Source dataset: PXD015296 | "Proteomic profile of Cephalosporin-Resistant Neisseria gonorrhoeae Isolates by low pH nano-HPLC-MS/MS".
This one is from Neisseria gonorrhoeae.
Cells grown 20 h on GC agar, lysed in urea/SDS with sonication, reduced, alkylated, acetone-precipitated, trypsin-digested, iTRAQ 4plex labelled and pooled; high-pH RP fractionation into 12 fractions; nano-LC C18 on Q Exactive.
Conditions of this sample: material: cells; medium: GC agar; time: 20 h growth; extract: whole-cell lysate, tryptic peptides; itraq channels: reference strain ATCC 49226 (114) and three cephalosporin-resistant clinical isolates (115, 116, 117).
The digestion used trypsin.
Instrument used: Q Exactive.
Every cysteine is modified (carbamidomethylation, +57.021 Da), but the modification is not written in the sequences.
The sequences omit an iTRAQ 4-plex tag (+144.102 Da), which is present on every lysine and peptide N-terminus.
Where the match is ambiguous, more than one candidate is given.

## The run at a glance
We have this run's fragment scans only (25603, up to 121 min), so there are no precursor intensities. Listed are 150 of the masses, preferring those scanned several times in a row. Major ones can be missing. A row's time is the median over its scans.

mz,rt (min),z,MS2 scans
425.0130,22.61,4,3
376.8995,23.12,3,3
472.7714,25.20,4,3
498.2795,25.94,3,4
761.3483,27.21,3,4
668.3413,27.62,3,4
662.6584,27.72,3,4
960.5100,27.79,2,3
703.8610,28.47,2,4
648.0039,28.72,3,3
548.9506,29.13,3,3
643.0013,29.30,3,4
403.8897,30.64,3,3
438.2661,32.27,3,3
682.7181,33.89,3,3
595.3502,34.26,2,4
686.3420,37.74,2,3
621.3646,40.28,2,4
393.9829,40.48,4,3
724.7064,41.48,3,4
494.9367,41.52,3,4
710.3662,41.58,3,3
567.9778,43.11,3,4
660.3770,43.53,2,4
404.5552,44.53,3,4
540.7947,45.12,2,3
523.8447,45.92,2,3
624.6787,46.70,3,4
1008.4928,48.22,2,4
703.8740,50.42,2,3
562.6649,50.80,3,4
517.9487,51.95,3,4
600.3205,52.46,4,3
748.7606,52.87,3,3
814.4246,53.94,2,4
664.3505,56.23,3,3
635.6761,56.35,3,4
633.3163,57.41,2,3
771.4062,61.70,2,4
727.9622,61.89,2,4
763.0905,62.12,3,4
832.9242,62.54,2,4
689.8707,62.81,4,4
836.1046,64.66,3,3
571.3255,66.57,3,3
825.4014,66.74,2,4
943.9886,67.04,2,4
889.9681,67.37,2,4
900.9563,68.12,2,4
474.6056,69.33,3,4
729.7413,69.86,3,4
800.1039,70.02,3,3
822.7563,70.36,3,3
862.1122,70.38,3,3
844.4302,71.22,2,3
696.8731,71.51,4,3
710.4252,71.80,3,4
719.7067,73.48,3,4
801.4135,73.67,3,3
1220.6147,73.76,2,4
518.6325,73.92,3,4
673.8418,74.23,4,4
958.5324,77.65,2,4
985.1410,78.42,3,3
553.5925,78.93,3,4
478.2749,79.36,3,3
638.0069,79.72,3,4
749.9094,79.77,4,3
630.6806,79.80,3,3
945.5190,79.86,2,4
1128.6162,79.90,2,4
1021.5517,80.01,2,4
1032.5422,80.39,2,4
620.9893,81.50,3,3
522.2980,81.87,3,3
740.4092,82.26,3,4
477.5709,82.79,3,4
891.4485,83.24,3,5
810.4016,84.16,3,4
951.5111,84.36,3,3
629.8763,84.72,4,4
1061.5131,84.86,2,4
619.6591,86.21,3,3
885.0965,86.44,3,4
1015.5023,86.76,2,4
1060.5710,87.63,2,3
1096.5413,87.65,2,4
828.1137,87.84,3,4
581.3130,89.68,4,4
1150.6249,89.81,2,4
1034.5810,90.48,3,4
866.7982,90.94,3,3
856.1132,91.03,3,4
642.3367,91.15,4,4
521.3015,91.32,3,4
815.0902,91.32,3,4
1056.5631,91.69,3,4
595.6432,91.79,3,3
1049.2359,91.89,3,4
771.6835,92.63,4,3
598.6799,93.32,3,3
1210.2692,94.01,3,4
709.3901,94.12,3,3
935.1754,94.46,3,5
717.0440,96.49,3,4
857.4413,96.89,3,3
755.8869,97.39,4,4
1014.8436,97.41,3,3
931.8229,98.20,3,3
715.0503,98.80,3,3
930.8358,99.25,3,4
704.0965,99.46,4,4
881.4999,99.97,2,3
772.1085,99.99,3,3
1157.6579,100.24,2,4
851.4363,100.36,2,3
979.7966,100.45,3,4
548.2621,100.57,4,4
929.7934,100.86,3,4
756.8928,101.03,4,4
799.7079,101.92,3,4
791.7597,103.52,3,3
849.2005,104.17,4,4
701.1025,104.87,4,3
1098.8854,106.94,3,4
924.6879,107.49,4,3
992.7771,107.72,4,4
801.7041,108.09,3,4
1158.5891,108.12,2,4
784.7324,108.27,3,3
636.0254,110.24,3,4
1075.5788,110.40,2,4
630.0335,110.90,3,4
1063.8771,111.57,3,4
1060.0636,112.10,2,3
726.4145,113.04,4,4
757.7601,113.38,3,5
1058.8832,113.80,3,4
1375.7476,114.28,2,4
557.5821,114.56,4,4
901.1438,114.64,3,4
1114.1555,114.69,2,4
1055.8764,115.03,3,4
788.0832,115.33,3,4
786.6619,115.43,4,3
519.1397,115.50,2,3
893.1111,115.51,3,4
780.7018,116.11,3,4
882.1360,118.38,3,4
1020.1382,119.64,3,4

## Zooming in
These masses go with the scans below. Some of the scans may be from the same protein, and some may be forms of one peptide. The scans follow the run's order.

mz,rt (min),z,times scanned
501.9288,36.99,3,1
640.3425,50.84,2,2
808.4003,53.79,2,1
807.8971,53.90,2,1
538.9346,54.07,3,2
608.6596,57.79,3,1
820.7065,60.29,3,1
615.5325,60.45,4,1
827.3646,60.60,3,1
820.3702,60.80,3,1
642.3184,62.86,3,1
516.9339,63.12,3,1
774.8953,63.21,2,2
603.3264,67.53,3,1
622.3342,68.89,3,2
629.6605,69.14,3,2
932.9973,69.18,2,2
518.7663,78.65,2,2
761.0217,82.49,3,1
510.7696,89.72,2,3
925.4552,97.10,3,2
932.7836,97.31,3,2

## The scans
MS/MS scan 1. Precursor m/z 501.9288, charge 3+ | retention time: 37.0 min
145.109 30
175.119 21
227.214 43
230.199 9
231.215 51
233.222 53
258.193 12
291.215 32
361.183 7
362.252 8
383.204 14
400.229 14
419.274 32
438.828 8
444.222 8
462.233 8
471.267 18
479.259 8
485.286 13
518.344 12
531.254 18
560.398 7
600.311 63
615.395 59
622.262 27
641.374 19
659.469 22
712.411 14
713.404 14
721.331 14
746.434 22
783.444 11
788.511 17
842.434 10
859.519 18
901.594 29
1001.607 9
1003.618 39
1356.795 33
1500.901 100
Marked peaks:
ion	m/z
y1+ +R	175.119
y3+ +PQ	400.229
y4+ +A	471.267
y6+ +GI	641.374
y7+ +A	712.411
y8+ +A	783.444
b2+ +SE	361.183
b3+ +T	462.233
b4+ +C	622.262
b5+ +V	721.331
y3-NH3+	383.204
b3-H2O+	444.222
cleaved tag	145.109
First choice: SETCVAAGIAPQR (confidence 99%)
Source protein: Dihydropteroate synthase (dhpS, A0A1D3FDV5)

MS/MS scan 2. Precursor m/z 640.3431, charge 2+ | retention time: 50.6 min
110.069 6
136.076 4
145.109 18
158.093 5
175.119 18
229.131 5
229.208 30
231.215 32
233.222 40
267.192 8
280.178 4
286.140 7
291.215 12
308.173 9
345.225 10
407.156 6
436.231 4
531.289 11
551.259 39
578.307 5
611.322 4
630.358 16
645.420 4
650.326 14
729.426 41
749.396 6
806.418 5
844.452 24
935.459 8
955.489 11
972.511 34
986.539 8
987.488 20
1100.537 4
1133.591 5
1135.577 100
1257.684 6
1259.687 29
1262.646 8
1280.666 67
Marked peaks:
ion	m/z
y1+ +R	175.119
y3+ +VA	345.225
y5+ +GE	531.289
y6+ +V	630.358
y7+ +V	729.426
y8+ +D	844.452
y9+ +Q	972.511
b1+ +Y	308.173
b2+ +Q	436.231
b3+ +D	551.259
b4+ +V	650.326
b5+ +V	749.396
b6+ +G	806.418
b7+ +E	935.459
y1-NH3+	158.093
y2-NH3+	229.131
y9-NH3+	955.489
a1+	280.178
internal VGE	286.140
imm(Y)	136.076
cleaved tag	145.109
First choice: YQDVVGEVAR (confidence 99%)
Source protein: Dihydropteroate synthase (dhpS, A0A1D3FDV5)

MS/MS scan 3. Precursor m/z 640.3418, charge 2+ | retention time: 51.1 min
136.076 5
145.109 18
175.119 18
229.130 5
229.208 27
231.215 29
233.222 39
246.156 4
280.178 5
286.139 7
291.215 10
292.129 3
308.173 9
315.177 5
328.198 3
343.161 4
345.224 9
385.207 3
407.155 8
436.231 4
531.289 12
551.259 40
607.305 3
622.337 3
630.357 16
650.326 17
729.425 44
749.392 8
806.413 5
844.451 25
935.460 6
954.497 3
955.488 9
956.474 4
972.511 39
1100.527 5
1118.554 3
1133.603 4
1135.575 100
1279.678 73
The same precursor as scan 2. Recurring here: scan 2's b7+, y1+, y3+, y5+, y6+, y7+, y8+ and y9+.
Marked peaks:
ion	m/z
y1+ +R	175.119
y2+ +A	246.156
y3+ +V	345.224
y5+ +GE	531.289
y6+ +V	630.357
y7+ +V	729.425
y8+ +D	844.451
y9+ +Q	972.511
b1+ +Y	308.173
b2+ +Q	436.231
b3+ +D	551.259
b4+ +V	650.326
b5+ +V	749.392
b6+ +G	806.413
b7+ +E	935.460
y2-NH3+	229.130
y3-NH3+	328.198
y9-H2O+	954.497
y9-NH3+	955.488
a1+	280.178
p+	1279.678
internal VGE	286.139
internal QDV	343.161
internal VVGE	385.207
imm(Y)	136.076
cleaved tag	145.109
First choice: YQDVVGEVAR (confidence 99%)
Source protein: Dihydropteroate synthase (dhpS, A0A1D3FDV5)

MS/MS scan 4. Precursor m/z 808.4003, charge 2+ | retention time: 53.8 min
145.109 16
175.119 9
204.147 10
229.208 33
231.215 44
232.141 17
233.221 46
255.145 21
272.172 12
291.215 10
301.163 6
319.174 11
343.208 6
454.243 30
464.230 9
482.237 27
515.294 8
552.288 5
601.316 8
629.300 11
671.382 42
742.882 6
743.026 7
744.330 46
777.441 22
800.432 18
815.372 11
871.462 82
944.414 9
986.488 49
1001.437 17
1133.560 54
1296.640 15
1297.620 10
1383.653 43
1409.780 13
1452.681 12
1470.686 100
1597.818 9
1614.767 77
Marked peaks:
ion	m/z
y1+ +R	175.119
y2+ +P	272.172
y3+ +A	343.208
y5+ +AT	515.294
y7+ +GV	671.382
y8+ +E	800.432
y9+ +A	871.462
y10+ +D	986.488
y11+ +F	1133.560
y12+ +Y	1296.640
y13+ +S	1383.653
b1+ +S	232.141
b2+ +S	319.174
b3+ +Y	482.237
b4+ +F	629.300
b5+ +D	744.330
b6+ +A	815.372
b7+ +E	944.414
b8+ +G	1001.437
y2-NH3+	255.145
b2-H2O+	301.163
b3-H2O+	464.230
a1+	204.147
a3+	454.243
cleaved tag	145.109
First choice: SSYFDAEGVATAPR with an M+1 precursor (confidence 99%)
Source protein: Metalloprotease PmbA (pmbA, A0A1D3E730)

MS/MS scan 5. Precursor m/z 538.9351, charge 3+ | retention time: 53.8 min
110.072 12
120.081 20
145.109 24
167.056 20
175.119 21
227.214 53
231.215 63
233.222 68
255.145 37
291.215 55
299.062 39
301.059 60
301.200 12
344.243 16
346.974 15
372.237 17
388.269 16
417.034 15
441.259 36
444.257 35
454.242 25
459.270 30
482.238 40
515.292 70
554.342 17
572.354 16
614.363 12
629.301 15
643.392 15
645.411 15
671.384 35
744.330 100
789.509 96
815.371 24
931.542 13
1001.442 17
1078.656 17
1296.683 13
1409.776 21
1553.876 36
Marked peaks:
ion	m/z
y1+ +R	175.119
y4+ +TAP	444.257
y5+ +A	515.292
y6+ +V	614.363
y7+ +G	671.384
b3+ +SSY	482.238
b4+ +F	629.301
b5+ +D	744.330
b6+ +A	815.371
b8+ +EG	1001.442
y2-NH3+	255.145
a3+	454.242
imm(F)	120.081
cleaved tag	145.109
First choice: SSYFDAEGVATAPR (confidence 99%)
Source protein: Metalloprotease PmbA (pmbA, A0A1D3E730)

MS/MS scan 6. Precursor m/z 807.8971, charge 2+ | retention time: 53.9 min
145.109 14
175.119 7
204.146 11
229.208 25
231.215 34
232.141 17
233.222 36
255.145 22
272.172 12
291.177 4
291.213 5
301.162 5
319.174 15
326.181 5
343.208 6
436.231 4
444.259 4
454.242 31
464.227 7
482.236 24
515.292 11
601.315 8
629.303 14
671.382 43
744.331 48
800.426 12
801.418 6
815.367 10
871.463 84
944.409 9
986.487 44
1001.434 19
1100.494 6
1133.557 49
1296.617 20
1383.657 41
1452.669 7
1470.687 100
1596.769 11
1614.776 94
The same neutral mass as scan 5, at another charge and at about the same time. The peaks in common include that scan's b4+, b5+, b6+, b8+, y1+, y4+, y5+ and y7+.
Marked peaks:
ion	m/z
y1+ +R	175.119
y2+ +P	272.172
y3+ +A	343.208
y4+ +T	444.259
y5+ +A	515.292
y7+ +GV	671.382
y8+ +E	800.426
y9+ +A	871.463
y9++	436.231
y10+ +D	986.487
y11+ +F	1133.557
y12+ +Y	1296.617
y13+ +S	1383.657
b1+ +S	232.141
b2+ +S	319.174
b3+ +Y	482.236
b4+ +F	629.303
b5+ +D	744.331
b6+ +A	815.367
b7+ +E	944.409
b8+ +G	1001.434
b9+ +V	1100.494
y2-NH3+	255.145
y3-NH3+	326.181
b2-H2O+	301.162
b3-H2O+	464.227
a1+	204.146
a2+	291.177
a3+	454.242
p+	1614.776
cleaved tag	145.109
First choice: SSYFDAEGVATAPR (confidence 99%)
Source protein: Metalloprotease PmbA (pmbA, A0A1D3E730)

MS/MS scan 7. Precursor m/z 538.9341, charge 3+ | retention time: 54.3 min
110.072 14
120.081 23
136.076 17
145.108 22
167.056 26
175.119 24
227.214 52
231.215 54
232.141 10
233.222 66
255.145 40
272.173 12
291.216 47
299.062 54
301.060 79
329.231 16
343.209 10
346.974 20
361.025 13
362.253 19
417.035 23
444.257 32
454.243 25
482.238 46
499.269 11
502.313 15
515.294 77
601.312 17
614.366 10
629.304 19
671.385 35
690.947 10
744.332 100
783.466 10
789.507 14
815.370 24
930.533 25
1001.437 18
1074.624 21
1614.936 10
Same neutral mass as scan 6, at another charge and at about the same time. Shared peaks include scan 6's b6+, b8+, y1+, y2+, y3+, y4+, y5+ and y7+.
Marked peaks:
ion	m/z
y1+ +R	175.119
y2+ +P	272.173
y3+ +A	343.209
y4+ +T	444.257
y5+ +A	515.294
y6+ +V	614.366
y7+ +G	671.385
b1+ +S	232.141
b3+ +SY	482.238
b4+ +F	629.304
b5+ +D	744.332
b6+ +A	815.370
b8+ +EG	1001.437
y2-NH3+	255.145
a3+	454.243
a4+	601.312
imm(F)	120.081
imm(Y)	136.076
cleaved tag	145.108
First choice: SSYFDAEGVATAPR (confidence 99%)
Source protein: Metalloprotease PmbA (pmbA, A0A1D3E730)

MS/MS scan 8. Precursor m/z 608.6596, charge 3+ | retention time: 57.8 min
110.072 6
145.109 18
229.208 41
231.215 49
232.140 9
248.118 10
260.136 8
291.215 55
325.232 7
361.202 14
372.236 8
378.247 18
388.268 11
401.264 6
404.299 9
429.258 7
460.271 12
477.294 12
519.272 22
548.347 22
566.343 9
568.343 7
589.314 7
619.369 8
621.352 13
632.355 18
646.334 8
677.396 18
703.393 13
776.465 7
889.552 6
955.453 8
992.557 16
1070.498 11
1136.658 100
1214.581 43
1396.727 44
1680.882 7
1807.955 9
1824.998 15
Marked peaks:
ion	m/z
y1+ +K	291.215
y2+ +L	404.299
y4+ +GC	621.352
b3+ +GLG	372.236
b4+ +M[+15.9949]	519.272
b5+ +L	632.355
b6+ +A	703.393
cleaved tag	145.109
First choice: GLGM[+15.9949]LAVTDGQGCLK (confidence 99%)
Source protein: KpsF (kdsD, A0A378VSJ9)

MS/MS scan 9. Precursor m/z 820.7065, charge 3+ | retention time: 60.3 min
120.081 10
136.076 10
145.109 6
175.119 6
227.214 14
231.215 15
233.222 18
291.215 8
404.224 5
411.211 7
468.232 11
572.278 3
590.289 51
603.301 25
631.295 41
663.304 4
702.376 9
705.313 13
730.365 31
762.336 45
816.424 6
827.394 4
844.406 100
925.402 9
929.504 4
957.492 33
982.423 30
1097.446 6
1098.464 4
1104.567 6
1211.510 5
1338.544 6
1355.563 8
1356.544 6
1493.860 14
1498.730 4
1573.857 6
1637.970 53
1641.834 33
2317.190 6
Marked peaks:
ion	m/z
y1+ +R	175.119
y3+ +QT	404.224
y5+ +GE	590.289
y6+ +N[+0.9840]	705.313
y7+ +G	762.336
y8+ +Y	925.402
y9+ +G	982.423
y10+ +D	1097.446
b2+ +EH	411.211
b3+ +G	468.232
b4+ +Y	631.295
b5+ +V	730.365
b6+ +N	844.406
b7+ +L	957.492
b8+ +F	1104.567
y5-H2O+	572.278
a4+	603.301
imm(F)	120.081
imm(Y)	136.076
cleaved tag	145.109
First choice: EHGYVNLFGSNDGYGN[+0.9840]GEQTR with an M+1 precursor (confidence 90%)
Source protein: ADP-L-glycero-D-manno-heptose-6-epimerase (hldD, Q51061)

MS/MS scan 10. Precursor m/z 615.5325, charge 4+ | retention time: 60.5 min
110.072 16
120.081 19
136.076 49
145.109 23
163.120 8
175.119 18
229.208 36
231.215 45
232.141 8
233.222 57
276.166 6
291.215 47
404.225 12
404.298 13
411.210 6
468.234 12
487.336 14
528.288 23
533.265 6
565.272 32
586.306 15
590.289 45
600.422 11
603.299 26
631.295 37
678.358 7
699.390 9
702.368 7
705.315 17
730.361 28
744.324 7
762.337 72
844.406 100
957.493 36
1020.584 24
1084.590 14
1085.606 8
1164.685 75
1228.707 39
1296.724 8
Marked peaks:
ion	m/z
y1+ +R	175.119
y2+ +T	276.166
y3+ +Q	404.225
y4+ +E	533.265
y5+ +G	590.289
y6+ +N[+0.9840]	705.315
y7+ +G	762.337
b2+ +EH	411.210
b3+ +G	468.234
b4+ +Y	631.295
b5+ +V	730.361
b6+ +N	844.406
b7+ +L	957.493
y7-H2O+	744.324
a4+	603.299
a5+	702.368
imm(H)	110.072
imm(F)	120.081
imm(Y)	136.076
cleaved tag	145.109
First choice: EHGYVNLFGSNDGYGN[+0.9840]GEQTR (confidence 99%)
Source protein: ADP-L-glycero-D-manno-heptose-6-epimerase (hldD, Q51061)

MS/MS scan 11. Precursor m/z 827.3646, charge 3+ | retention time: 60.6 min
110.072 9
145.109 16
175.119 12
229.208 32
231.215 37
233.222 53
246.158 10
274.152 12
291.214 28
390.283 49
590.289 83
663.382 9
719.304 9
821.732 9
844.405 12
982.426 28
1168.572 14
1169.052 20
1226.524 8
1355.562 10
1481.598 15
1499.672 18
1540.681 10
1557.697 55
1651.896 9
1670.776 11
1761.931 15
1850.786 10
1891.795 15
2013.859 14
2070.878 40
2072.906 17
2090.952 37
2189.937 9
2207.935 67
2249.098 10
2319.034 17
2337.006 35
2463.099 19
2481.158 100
Marked peaks:
ion	m/z
y1+ +R	175.119
y5+	590.289
b1+ +E	274.152
b6+	844.405
b12+	1499.672
y20-NH3+	2189.937
a1+	246.158
imm(H)	110.072
cleaved tag	145.109
First choice: EHGYVNLFGSNDGYGNGEQTR with a sodium ion in place of a proton (+21.982 Da); the site is not settled (confidence 40%)
Source protein: ADP-L-glycero-D-manno-heptose-6-epimerase (hldD, Q51061), if the peptide is right

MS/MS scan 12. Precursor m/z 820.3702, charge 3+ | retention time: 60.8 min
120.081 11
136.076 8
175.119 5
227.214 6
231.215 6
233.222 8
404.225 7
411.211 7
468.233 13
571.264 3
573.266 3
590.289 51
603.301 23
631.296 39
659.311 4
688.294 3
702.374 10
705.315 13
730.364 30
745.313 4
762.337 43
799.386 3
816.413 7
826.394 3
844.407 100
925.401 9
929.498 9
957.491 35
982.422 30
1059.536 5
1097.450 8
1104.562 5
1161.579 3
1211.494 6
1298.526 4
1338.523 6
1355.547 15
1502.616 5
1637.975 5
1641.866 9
The same neutral mass as scan 10, in a different charge state and at about the same time. Shared peaks include that scan's b5+, b6+, b7+, y1+, y3+, y5+, y6+ and y7+.
Marked peaks:
ion	m/z
y1+ +R	175.119
y3+ +QT	404.225
y5+ +GE	590.289
y6+ +N[+0.9840]	705.315
y7+ +G	762.337
y8+ +Y	925.401
y9+ +G	982.422
y10+ +D	1097.450
y11+ +N	1211.494
y12+ +S	1298.526
y13+ +G	1355.547
y14+ +F	1502.616
b2+ +EH	411.211
b3+ +G	468.233
b4+ +Y	631.296
b5+ +V	730.364
b6+ +N	844.407
b7+ +L	957.491
b8+ +F	1104.562
b9+ +G	1161.579
y5-NH3+	573.266
y6-NH3+	688.294
y7-NH3+	745.313
y13-NH3+	1338.523
b6-H2O+	826.394
a4+	603.301
a5+	702.374
a6+	816.413
a7+	929.498
imm(F)	120.081
imm(Y)	136.076
First choice: EHGYVNLFGSNDGYGN[+0.9840]GEQTR (confidence 99%)
Source protein: ADP-L-glycero-D-manno-heptose-6-epimerase (hldD, Q51061)

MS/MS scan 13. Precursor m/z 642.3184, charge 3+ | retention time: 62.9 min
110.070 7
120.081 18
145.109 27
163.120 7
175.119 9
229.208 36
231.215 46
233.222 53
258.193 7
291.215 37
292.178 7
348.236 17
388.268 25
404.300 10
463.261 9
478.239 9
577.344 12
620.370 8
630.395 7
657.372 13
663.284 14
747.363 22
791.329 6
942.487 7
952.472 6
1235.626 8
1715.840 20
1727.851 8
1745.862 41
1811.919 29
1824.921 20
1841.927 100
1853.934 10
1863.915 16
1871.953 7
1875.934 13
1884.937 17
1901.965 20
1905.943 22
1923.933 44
Marked peaks:
ion	m/z
y1+ +R	175.119
imm(F)	120.081
cleaved tag	145.109
First choice: SQQFNELAAATVNACR with an M+1 precursor (confidence 35%); alternatively SQQFN[+0.9840]ELAAATVNACR (confidence 10%)
Source protein: ADP-L-glycero-D-manno-heptose-6-epimerase (hldD, Q51061), if the peptide is right

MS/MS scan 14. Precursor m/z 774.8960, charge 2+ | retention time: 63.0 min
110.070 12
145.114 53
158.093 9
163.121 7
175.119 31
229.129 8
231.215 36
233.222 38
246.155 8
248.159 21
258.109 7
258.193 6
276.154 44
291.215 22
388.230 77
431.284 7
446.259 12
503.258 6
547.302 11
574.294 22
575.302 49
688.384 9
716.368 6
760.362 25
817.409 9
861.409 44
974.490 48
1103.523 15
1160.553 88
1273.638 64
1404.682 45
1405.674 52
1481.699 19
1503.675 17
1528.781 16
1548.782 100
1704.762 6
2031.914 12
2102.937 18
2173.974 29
Marked peaks:
ion	m/z
y1+ +R	175.119
y2+ +A	246.155
y4+ +AA	388.230
y5+ +D	503.258
y6+ +A	574.294
y8+ +GE	760.362
y9+ +T	861.409
y10+ +L	974.490
y11+ +E	1103.523
y12+ +G	1160.553
y13+ +I	1273.638
b1+ +M	276.154
b3+ +IG	446.259
b4+ +E	575.302
b5+ +L	688.384
y1-NH3+	158.093
y2-NH3+	229.129
a1+	248.159
a4+	547.302
p+	1548.782
internal GEA	258.109
First choice: MIGELTGEADAAAR (confidence 99%)
Source protein: Dihydropteroate synthase (dhpS, A0A1D3FDV5)

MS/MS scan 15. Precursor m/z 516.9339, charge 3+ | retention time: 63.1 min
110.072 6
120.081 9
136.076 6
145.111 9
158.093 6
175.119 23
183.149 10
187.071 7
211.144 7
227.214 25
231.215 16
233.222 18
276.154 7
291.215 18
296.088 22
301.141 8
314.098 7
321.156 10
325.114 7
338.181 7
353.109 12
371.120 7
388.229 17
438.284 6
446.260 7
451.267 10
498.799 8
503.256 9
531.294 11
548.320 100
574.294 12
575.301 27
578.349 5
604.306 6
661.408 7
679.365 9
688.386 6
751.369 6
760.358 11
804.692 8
Same neutral mass as scan 14, in a different charge state and at about the same time. Shared peaks include scan 14's b3+, b4+, b5+, y1+, y4+, y5+, y6+ and y8+.
Marked peaks:
ion	m/z
y1+ +R	175.119
y4+ +AAA	388.229
y5+ +D	503.256
y6+ +A	574.294
y8+ +GE	760.358
b1+ +M	276.154
b3+ +IG	446.260
b4+ +E	575.301
b5+ +L	688.386
y1-NH3+	158.093
First choice: MIGELTGEADAAAR (confidence 99%)
Source protein: Dihydropteroate synthase (dhpS, A0A1D3FDV5)

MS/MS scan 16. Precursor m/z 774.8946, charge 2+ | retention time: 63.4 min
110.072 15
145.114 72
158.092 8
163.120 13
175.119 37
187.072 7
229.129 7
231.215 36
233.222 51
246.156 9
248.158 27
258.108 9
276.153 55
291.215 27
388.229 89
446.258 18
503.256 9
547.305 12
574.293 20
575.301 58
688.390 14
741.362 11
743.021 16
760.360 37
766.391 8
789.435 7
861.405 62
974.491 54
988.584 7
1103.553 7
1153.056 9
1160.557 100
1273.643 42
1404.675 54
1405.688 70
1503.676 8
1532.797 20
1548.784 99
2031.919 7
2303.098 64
Same precursor as scan 14 and at about the same time. The peaks in common include that scan's y4+, y5+, y6+, y8+, y9+, y10+, y12+ and y13+.
Marked peaks:
ion	m/z
y1+ +R	175.119
y2+ +A	246.156
y4+ +AA	388.229
y5+ +D	503.256
y6+ +A	574.293
y8+ +GE	760.360
y9+ +T	861.405
y10+ +L	974.491
y11+ +E	1103.553
y12+ +G	1160.557
y13+ +I	1273.643
b1+ +M	276.153
b3+ +IG	446.258
b4+ +E	575.301
b5+ +L	688.390
b6+ +T	789.435
y1-NH3+	158.092
y2-NH3+	229.129
a1+	248.158
a4+	547.305
p-NH3++	766.391
p+	1548.784
internal GE	187.072
internal GEA	258.108
First choice: MIGELTGEADAAAR (confidence 99%)
Source protein: Dihydropteroate synthase (dhpS, A0A1D3FDV5)

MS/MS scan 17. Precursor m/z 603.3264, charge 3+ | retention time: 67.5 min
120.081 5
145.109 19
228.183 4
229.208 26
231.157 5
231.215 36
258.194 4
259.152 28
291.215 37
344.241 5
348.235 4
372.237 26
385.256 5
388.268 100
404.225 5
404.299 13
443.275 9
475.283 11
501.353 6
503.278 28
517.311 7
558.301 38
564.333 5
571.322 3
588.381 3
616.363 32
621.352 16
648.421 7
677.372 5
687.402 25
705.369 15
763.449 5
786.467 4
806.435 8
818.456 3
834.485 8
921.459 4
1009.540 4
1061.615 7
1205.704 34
Relative to scan 8, this peptide measures about 16.00 Da lighter. Shared peaks include that scan's b3+, y1+, y2+ and y4+. Shifted by that mass: scan 8's b4+ to 503.278, b5+ to 616.363, b6+ to 687.402.
Marked peaks:
ion	m/z
y1+ +K	291.215
y2+ +L	404.299
y3+ +C	564.333
y4+ +G	621.352
y6+ +GQ	806.435
y7+ +D	921.459
b3+ +GLG	372.237
b4+ +M	503.278
b5+ +L	616.363
b6+ +A	687.402
b7+ +V	786.467
a3+	344.241
a4+	475.283
cleaved tag	145.109
First choice: GLGMLAVTDGQGCLK (confidence 98%)
Source protein: KpsF (kdsD, A0A378VSJ9)
Probably mixed in: NIADFLPK [z=2] - y2+ 388.268, b3+ 443.275, y3+ 501.353, b4+ 558.301, y4+ 648.421, b5+ 705.369, y5+ 763.449, b6+ 818.456, y6+ 834.485

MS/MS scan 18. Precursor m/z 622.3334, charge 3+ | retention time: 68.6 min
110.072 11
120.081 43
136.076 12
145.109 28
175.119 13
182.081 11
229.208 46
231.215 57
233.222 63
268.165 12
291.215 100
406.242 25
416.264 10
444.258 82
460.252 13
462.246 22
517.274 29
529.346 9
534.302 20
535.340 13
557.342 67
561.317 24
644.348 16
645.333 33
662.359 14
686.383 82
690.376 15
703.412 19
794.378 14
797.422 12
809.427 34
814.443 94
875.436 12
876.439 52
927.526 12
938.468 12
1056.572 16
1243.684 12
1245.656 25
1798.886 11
Marked peaks:
ion	m/z
y1+ +K	291.215
y2+ +D	406.242
y3+ +Q	534.302
y4+ +Q	662.359
y5+ +F	809.427
y6+ +E	938.468
b3+ +LGE	444.258
b4+ +I	557.342
b5+ +E	686.383
b6+ +Q	814.443
b7+ +I	927.526
b8+ +E	1056.572
y3-NH3+	517.274
y4-H2O+	644.348
y4-NH3+	645.333
b6-NH3+	797.422
a3+	416.264
a4+	529.346
imm(F)	120.081
cleaved tag	145.109
First choice: LGEIEQIEFQQDK (confidence 99%)
Source protein: Metalloprotease PmbA (pmbA, A0A1D3E730)

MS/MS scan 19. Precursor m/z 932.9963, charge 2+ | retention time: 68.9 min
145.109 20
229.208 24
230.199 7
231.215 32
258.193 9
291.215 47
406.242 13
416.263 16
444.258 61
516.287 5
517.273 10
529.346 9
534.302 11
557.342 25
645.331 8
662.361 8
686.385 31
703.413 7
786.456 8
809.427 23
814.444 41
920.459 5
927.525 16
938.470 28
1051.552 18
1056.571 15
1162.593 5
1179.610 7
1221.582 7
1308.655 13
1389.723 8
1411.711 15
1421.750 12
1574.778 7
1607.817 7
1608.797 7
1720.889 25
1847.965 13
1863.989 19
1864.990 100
Same neutral mass as scan 18, at another charge and at about the same time. Shared peaks include that scan's b7+, b8+, y1+, y2+, y3+, y4+, y5+ and y6+.
Marked peaks:
ion	m/z
y1+ +K	291.215
y2+ +D	406.242
y3+ +Q	534.302
y4+ +Q	662.361
y5+ +F	809.427
y6+ +E	938.470
y7+ +I	1051.552
y8+ +Q	1179.610
y9+ +E	1308.655
y10+ +I	1421.750
y12+ +GE	1607.817
b1+ +L	258.193
b3+ +GE	444.258
b4+ +I	557.342
b5+ +E	686.385
b6+ +Q	814.444
b7+ +I	927.525
b8+ +E	1056.571
b12+	1574.778
y3-H2O+	516.287
y3-NH3+	517.273
y4-NH3+	645.331
y6-H2O+	920.459
y8-NH3+	1162.593
a1+	230.199
a3+	416.263
a4+	529.346
p+	1864.990
cleaved tag	145.109
First choice: LGEIEQIEFQQDK (confidence 99%)
Source protein: Metalloprotease PmbA (pmbA, A0A1D3E730)

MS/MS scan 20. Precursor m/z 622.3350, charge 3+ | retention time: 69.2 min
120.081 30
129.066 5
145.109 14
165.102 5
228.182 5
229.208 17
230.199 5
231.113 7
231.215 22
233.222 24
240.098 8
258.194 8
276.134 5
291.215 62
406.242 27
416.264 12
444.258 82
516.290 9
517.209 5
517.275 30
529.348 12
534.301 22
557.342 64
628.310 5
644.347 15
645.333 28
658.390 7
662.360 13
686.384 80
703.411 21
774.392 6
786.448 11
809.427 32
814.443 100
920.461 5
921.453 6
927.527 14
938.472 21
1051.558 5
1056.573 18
Same precursor as scan 18. Shared peaks include that scan's b7+, b8+, y1+, y2+, y3+, y4+, y5+ and y6+.
Marked peaks:
ion	m/z
y1+ +K	291.215
y2+ +D	406.242
y3+ +Q	534.301
y4+ +Q	662.360
y5+ +F	809.427
y6+ +E	938.472
y7+ +I	1051.558
b1+ +L	258.194
b3+ +GE	444.258
b4+ +I	557.342
b5+ +E	686.384
b6+ +Q	814.443
b7+ +I	927.527
b8+ +E	1056.573
y3-H2O+	516.290
y3-NH3+	517.275
y4-H2O+	644.347
y4-NH3+	645.333
y6-H2O+	920.461
y6-NH3+	921.453
a1+	230.199
a3+	416.264
a4+	529.348
a5+	658.390
a6+	786.448
internal FQ	276.134
imm(F)	120.081
cleaved tag	145.109
First choice: LGEIEQIEFQQDK (confidence 99%)
Source protein: Metalloprotease PmbA (pmbA, A0A1D3E730)

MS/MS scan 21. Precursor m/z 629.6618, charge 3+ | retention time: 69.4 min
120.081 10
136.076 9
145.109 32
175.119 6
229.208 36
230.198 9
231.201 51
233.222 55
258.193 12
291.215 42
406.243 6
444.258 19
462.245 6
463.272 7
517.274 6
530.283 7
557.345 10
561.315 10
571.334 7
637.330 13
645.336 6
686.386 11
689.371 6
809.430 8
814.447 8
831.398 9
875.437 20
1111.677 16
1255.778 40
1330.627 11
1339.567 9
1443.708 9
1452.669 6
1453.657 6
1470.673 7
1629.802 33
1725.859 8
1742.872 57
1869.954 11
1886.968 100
Relative to scan 20, this peptide measures about 21.98 Da heavier. The peaks in common include scan 20's b1+, b3+, b4+, b5+, b6+, y1+, y2+ and y5+.
Marked peaks:
ion	m/z
y1+ +K	291.215
y2+ +D	406.243
y5+ +FQQ	809.430
y9+	1330.627
y10+ +I	1443.708
y12+ +GE	1629.802
b1+ +L	258.193
b3+ +GE	444.258
b4+ +I	557.345
b5+ +E	686.386
b6+ +Q	814.447
y3-NH3+	517.274
y4-NH3+	645.336
a1+	230.198
p+	1886.968
imm(F)	120.081
cleaved tag	145.109
First choice: LGEIEQIEFQQDK plus a sodium ion in place of a proton (+21.982 Da), site not determined (confidence 90%)
Source protein: Metalloprotease PmbA (pmbA, A0A1D3E730)

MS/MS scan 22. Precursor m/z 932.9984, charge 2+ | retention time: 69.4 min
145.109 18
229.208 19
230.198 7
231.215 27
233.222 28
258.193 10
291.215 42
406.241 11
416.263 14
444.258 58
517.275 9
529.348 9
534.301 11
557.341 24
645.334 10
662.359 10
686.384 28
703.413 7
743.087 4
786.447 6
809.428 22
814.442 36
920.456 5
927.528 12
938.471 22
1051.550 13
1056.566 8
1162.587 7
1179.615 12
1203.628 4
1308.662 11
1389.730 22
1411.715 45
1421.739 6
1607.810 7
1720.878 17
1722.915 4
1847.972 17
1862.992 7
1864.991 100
Same neutral mass as scan 20, at another charge and at about the same time. Recurring here: that scan's b8+, y1+, y2+, y3+, y4+, y5+, y6+ and y7+.
Marked peaks:
ion	m/z
y1+ +K	291.215
y2+ +D	406.241
y3+ +Q	534.301
y4+ +Q	662.359
y5+ +F	809.428
y6+ +E	938.471
y7+ +I	1051.550
y8+ +Q	1179.615
y9+ +E	1308.662
y10+ +I	1421.739
y12+ +GE	1607.810
b1+ +L	258.193
b3+ +GE	444.258
b4+ +I	557.341
b5+ +E	686.384
b6+ +Q	814.442
b7+ +I	927.528
b8+ +E	1056.566
b9+ +F	1203.628
y3-NH3+	517.275
y4-NH3+	645.334
y6-H2O+	920.456
y8-NH3+	1162.587
a1+	230.198
a3+	416.263
a4+	529.348
a6+	786.447
p+	1864.991
cleaved tag	145.109
First choice: LGEIEQIEFQQDK (confidence 99%)
Source protein: Metalloprotease PmbA (pmbA, A0A1D3E730)

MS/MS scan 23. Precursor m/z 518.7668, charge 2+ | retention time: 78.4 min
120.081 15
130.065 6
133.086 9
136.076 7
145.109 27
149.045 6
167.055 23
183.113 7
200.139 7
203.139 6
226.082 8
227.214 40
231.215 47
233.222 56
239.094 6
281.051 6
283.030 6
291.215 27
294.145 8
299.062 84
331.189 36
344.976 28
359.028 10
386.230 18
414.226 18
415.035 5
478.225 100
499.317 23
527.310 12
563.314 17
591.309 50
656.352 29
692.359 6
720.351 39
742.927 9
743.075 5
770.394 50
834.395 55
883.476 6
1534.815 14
Marked peaks:
ion	m/z
y2+ +LA	203.139
b1+ +W	331.189
b2+ +M[+15.9949]	478.225
b3+ +L	591.309
b4+ +E	720.351
b5+ +N	834.395
b2-CH4SO+	414.226
b3-CH4SO+	527.310
b4-CH4SO+	656.352
b5-CH4SO+	770.394
b6-CH4SO+	883.476
a3+	563.314
a4+	692.359
cleaved tag	145.109
First choice: WM[+15.9949]LENLA (confidence 99%)
Source protein: ADP-L-glycero-D-manno-heptose-6-epimerase (hldD, Q51061)

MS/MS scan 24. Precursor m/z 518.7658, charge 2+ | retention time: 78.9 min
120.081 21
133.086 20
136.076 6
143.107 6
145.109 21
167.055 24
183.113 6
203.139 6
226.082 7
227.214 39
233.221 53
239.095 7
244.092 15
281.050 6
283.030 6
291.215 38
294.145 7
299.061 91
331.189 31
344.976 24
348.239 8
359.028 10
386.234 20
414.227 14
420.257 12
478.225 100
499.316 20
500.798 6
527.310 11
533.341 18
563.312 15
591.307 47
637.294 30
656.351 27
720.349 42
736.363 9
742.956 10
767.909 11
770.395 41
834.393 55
The same precursor as scan 23. Shared peaks include that scan's b1+, b2+, b3+, b4+, b5+ and y2+.
Marked peaks:
ion	m/z
y2+ +LA	203.139
b1+ +W	331.189
b2+ +M[+15.9949]	478.225
b3+ +L	591.307
b4+ +E	720.349
b5+ +N	834.393
b2-CH4SO+	414.227
b3-CH4SO+	527.310
b4-CH4SO+	656.351
b5-CH4SO+	770.395
a3+	563.312
cleaved tag	145.109
First choice: WM[+15.9949]LENLA (confidence 98%)
Source protein: ADP-L-glycero-D-manno-heptose-6-epimerase (hldD, Q51061)

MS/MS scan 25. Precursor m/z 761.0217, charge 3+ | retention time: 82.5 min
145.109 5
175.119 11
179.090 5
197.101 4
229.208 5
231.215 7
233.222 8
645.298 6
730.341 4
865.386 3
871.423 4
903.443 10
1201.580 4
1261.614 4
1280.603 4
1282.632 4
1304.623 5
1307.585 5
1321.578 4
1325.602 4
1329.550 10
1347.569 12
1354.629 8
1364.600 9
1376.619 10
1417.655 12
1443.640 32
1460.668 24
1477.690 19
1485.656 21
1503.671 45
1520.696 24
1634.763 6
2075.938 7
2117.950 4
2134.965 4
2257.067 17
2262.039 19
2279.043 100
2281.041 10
Marked peaks: -
First choice: not identified

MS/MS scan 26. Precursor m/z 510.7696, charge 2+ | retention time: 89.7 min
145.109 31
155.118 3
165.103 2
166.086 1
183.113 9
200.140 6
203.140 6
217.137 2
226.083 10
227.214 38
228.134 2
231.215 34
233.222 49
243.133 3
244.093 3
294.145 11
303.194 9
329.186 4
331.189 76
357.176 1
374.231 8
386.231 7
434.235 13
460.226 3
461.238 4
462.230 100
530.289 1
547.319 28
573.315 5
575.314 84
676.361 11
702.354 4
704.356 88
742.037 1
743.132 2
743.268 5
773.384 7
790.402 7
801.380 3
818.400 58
Relative to scan 24, the neutral mass is about 15.99 Da lighter. The peaks in common include that scan's b1+ and y2+. Shifted by that mass: that scan's b2+ to 462.230, b3+ to 575.314, b4+ to 704.356, b5+ to 818.400.
Marked peaks:
ion	m/z
y2+ +LA	203.140
b1+ +W	331.189
b2+ +M	462.230
b3+ +L	575.314
b4+ +E	704.356
b5+ +N	818.400
b5-NH3+	801.380
a1+	303.194
a2+	434.235
a3+	547.319
a4+	676.361
a5+	790.402
internal NL-CO	200.140
internal EN-H2O	226.083
internal NL	228.134
internal LE	243.133
internal EN	244.093
internal LEN	357.176
cleaved tag	145.109
First choice: WMLENLA (confidence 98%)
Source protein: ADP-L-glycero-D-manno-heptose-6-epimerase (hldD, Q51061)

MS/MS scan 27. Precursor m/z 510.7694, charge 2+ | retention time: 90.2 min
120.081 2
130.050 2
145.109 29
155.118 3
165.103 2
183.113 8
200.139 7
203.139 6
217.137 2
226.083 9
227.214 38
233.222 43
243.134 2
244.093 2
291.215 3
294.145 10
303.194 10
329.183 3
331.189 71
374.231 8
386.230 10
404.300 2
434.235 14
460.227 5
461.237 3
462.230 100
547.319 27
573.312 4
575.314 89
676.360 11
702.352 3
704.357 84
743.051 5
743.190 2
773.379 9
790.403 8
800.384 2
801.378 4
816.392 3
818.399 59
The same precursor as scan 26. The peaks in common include scan 26's b1+, b2+, b3+, b4+, b5+ and y2+.
Marked peaks:
ion	m/z
y2+ +LA	203.139
b1+ +W	331.189
b2+ +M	462.230
b3+ +L	575.314
b4+ +E	704.357
b5+ +N	818.399
b5-H2O+	800.384
b5-NH3+	801.378
a1+	303.194
a2+	434.235
a3+	547.319
a4+	676.360
a5+	790.403
internal EN-H2O	226.083
internal LE	243.134
internal EN	244.093
cleaved tag	145.109
First choice: WMLENLA (confidence 98%)
Source protein: ADP-L-glycero-D-manno-heptose-6-epimerase (hldD, Q51061)

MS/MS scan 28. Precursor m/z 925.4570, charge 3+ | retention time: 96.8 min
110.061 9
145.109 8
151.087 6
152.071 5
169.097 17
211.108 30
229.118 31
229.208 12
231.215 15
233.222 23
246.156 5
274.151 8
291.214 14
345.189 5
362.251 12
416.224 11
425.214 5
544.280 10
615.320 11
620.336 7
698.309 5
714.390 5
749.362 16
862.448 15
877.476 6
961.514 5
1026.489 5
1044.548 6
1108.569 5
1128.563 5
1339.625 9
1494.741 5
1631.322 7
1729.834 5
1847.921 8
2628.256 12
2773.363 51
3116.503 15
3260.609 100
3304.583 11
Marked peaks:
ion	m/z
y3+ +YSR	425.214
y6+ +TGD	698.309
y9+ +NTI	1026.489
y13+	1339.625
b1+ +E	274.151
b6+	749.362
b7+ +L	862.448
b8+ +V	961.514
b9-H2O+	1044.548
a1+	246.156
cleaved tag	145.109
First choice: EM[+15.9949]GTGLLVTELMGQGANTITGDYSR (confidence 90%)
Source protein: Metalloprotease PmbA (pmbA, A0A1D3E730)

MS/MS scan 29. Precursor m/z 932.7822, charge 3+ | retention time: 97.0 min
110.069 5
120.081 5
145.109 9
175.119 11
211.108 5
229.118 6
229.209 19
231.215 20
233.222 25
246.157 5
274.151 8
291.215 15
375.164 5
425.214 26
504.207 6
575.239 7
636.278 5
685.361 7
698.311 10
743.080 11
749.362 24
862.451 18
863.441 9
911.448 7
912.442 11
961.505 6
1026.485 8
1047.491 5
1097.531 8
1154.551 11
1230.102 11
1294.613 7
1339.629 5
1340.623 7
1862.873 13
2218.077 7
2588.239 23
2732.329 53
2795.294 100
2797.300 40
Compared with scan 28, the neutral mass is about 21.98 Da heavier. Shared peaks include that scan's b1+, b6+, b7+, y3+, y6+, y9+ and y13+.
Marked peaks:
ion	m/z
y1+ +R	175.119
y3+ +YS	425.214
y6+ +TGD	698.311
y8+ +TI	912.442
y9+ +N	1026.485
y10+ +A	1097.531
y11+ +G	1154.551
y13+ +GQ	1339.629
y21+	2218.077
b1+ +E	274.151
b5+	636.278
b6+ +L	749.362
b7+ +L	862.451
b6-CH4SO+	685.361
a1+	246.157
p-CH4SO+++	911.448
cleaved tag	145.109
y13+ isotope	1340.623
First choice: EM[+15.9949]GTGLLVTELMGQGANTITGDYSR with a sodium ion in place of a proton (+21.982 Da) (unlocalised) (confidence 90%)
Source protein: Metalloprotease PmbA (pmbA, A0A1D3E730)

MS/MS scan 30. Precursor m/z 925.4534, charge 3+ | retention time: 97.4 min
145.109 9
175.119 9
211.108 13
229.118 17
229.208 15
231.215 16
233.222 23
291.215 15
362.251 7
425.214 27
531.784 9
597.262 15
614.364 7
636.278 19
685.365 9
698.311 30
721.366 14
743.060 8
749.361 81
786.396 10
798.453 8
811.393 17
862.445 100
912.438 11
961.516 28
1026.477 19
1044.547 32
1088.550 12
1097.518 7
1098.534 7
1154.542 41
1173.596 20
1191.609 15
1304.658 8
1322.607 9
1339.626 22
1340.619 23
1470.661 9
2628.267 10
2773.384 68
The same precursor as scan 28. Shared peaks include scan 28's b6+, b7+, b8+, y3+, y6+, y9+ and y13+.
Marked peaks:
ion	m/z
y1+ +R	175.119
y3+ +YS	425.214
y5+ +GD	597.262
y6+ +T	698.311
y7+ +I	811.393
y8+ +T	912.438
y9+ +N	1026.477
y10+ +A	1097.518
y11+ +G	1154.542
y13+ +GQ	1339.626
y14+ +M	1470.661
b5+	636.278
b6+ +L	749.361
b7+ +L	862.445
b8+ +V	961.516
b10+ +TE	1191.609
y13-NH3+	1322.607
b6-CH4SO+	685.365
b9-H2O+	1044.547
b10-H2O+	1173.596
a6+	721.366
cleaved tag	145.109
y13+ isotope	1340.619
First choice: EM[+15.9949]GTGLLVTELMGQGANTITGDYSR (confidence 99%)
Source protein: Metalloprotease PmbA (pmbA, A0A1D3E730)

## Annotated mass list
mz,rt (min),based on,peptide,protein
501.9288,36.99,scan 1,SETCVAAGIAPQR,dhpS
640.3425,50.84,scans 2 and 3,YQDVVGEVAR,dhpS
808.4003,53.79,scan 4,SSYFDAEGVATAPR with an M+1 precursor,pmbA
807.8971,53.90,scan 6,SSYFDAEGVATAPR,pmbA
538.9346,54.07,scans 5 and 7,SSYFDAEGVATAPR,pmbA
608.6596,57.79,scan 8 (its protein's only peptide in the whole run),GLGM[+15.9949]LAVTDGQGCLK,kdsD (rests on one peptide)
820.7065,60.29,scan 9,EHGYVNLFGSNDGYGN[+0.9840]GEQTR with an M+1 precursor,hldD
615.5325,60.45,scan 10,EHGYVNLFGSNDGYGN[+0.9840]GEQTR,hldD
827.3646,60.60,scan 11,"EHGYVNLFGSNDGYGNGEQTR, carrying a sodium ion in place of a proton (+21.982 Da) at an undetermined site (only a guess)","hldD, if the peptide is right"
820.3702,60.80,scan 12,EHGYVNLFGSNDGYGN[+0.9840]GEQTR,hldD
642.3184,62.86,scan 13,SQQFNELAAATVNACR with an M+1 precursor (only a guess),"hldD, if the peptide is right"
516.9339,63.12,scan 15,MIGELTGEADAAAR,dhpS
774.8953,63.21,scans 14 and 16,MIGELTGEADAAAR,dhpS
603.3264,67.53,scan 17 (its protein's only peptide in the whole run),GLGMLAVTDGQGCLK,kdsD (rests on one peptide)
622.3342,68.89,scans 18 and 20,LGEIEQIEFQQDK,pmbA
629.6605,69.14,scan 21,"LGEIEQIEFQQDK plus a sodium ion in place of a proton (+21.982 Da), site not determined",pmbA
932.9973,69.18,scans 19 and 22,LGEIEQIEFQQDK,pmbA
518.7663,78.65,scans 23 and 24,WM[+15.9949]LENLA,hldD
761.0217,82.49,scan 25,unknown,-
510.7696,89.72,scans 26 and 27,WMLENLA,hldD
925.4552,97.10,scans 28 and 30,EM[+15.9949]GTGLLVTELMGQGANTITGDYSR,pmbA
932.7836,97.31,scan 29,"EM[+15.9949]GTGLLVTELMGQGANTITGDYSR plus a sodium ion in place of a proton (+21.982 Da), site not determined",pmbA

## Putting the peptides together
- Scans 1, 2, 3, 14, 15 and 16: 3 peptides of Dihydropteroate synthase (dhpS, A0A1D3FDV5). These scans cover residues 159-168, 174-186 and 229-242 of its 283 residues.
- Scans 4, 5, 6, 7, 18, 19, 20, 21, 22, 28, 29 and 30: 3 peptides of Metalloprotease PmbA (pmbA, A0A1D3E730). These scans cover residues 45-57, 296-309 and 359-383 of its 443 residues.
- Scans 9, 10, 12, 23, 24, 26 and 27: 2 peptides of ADP-L-glycero-D-manno-heptose-6-epimerase (hldD, Q51061). These scans cover residues 196-216 and 328-334 of its 334 residues. Scans 11 and 13 may belong here too.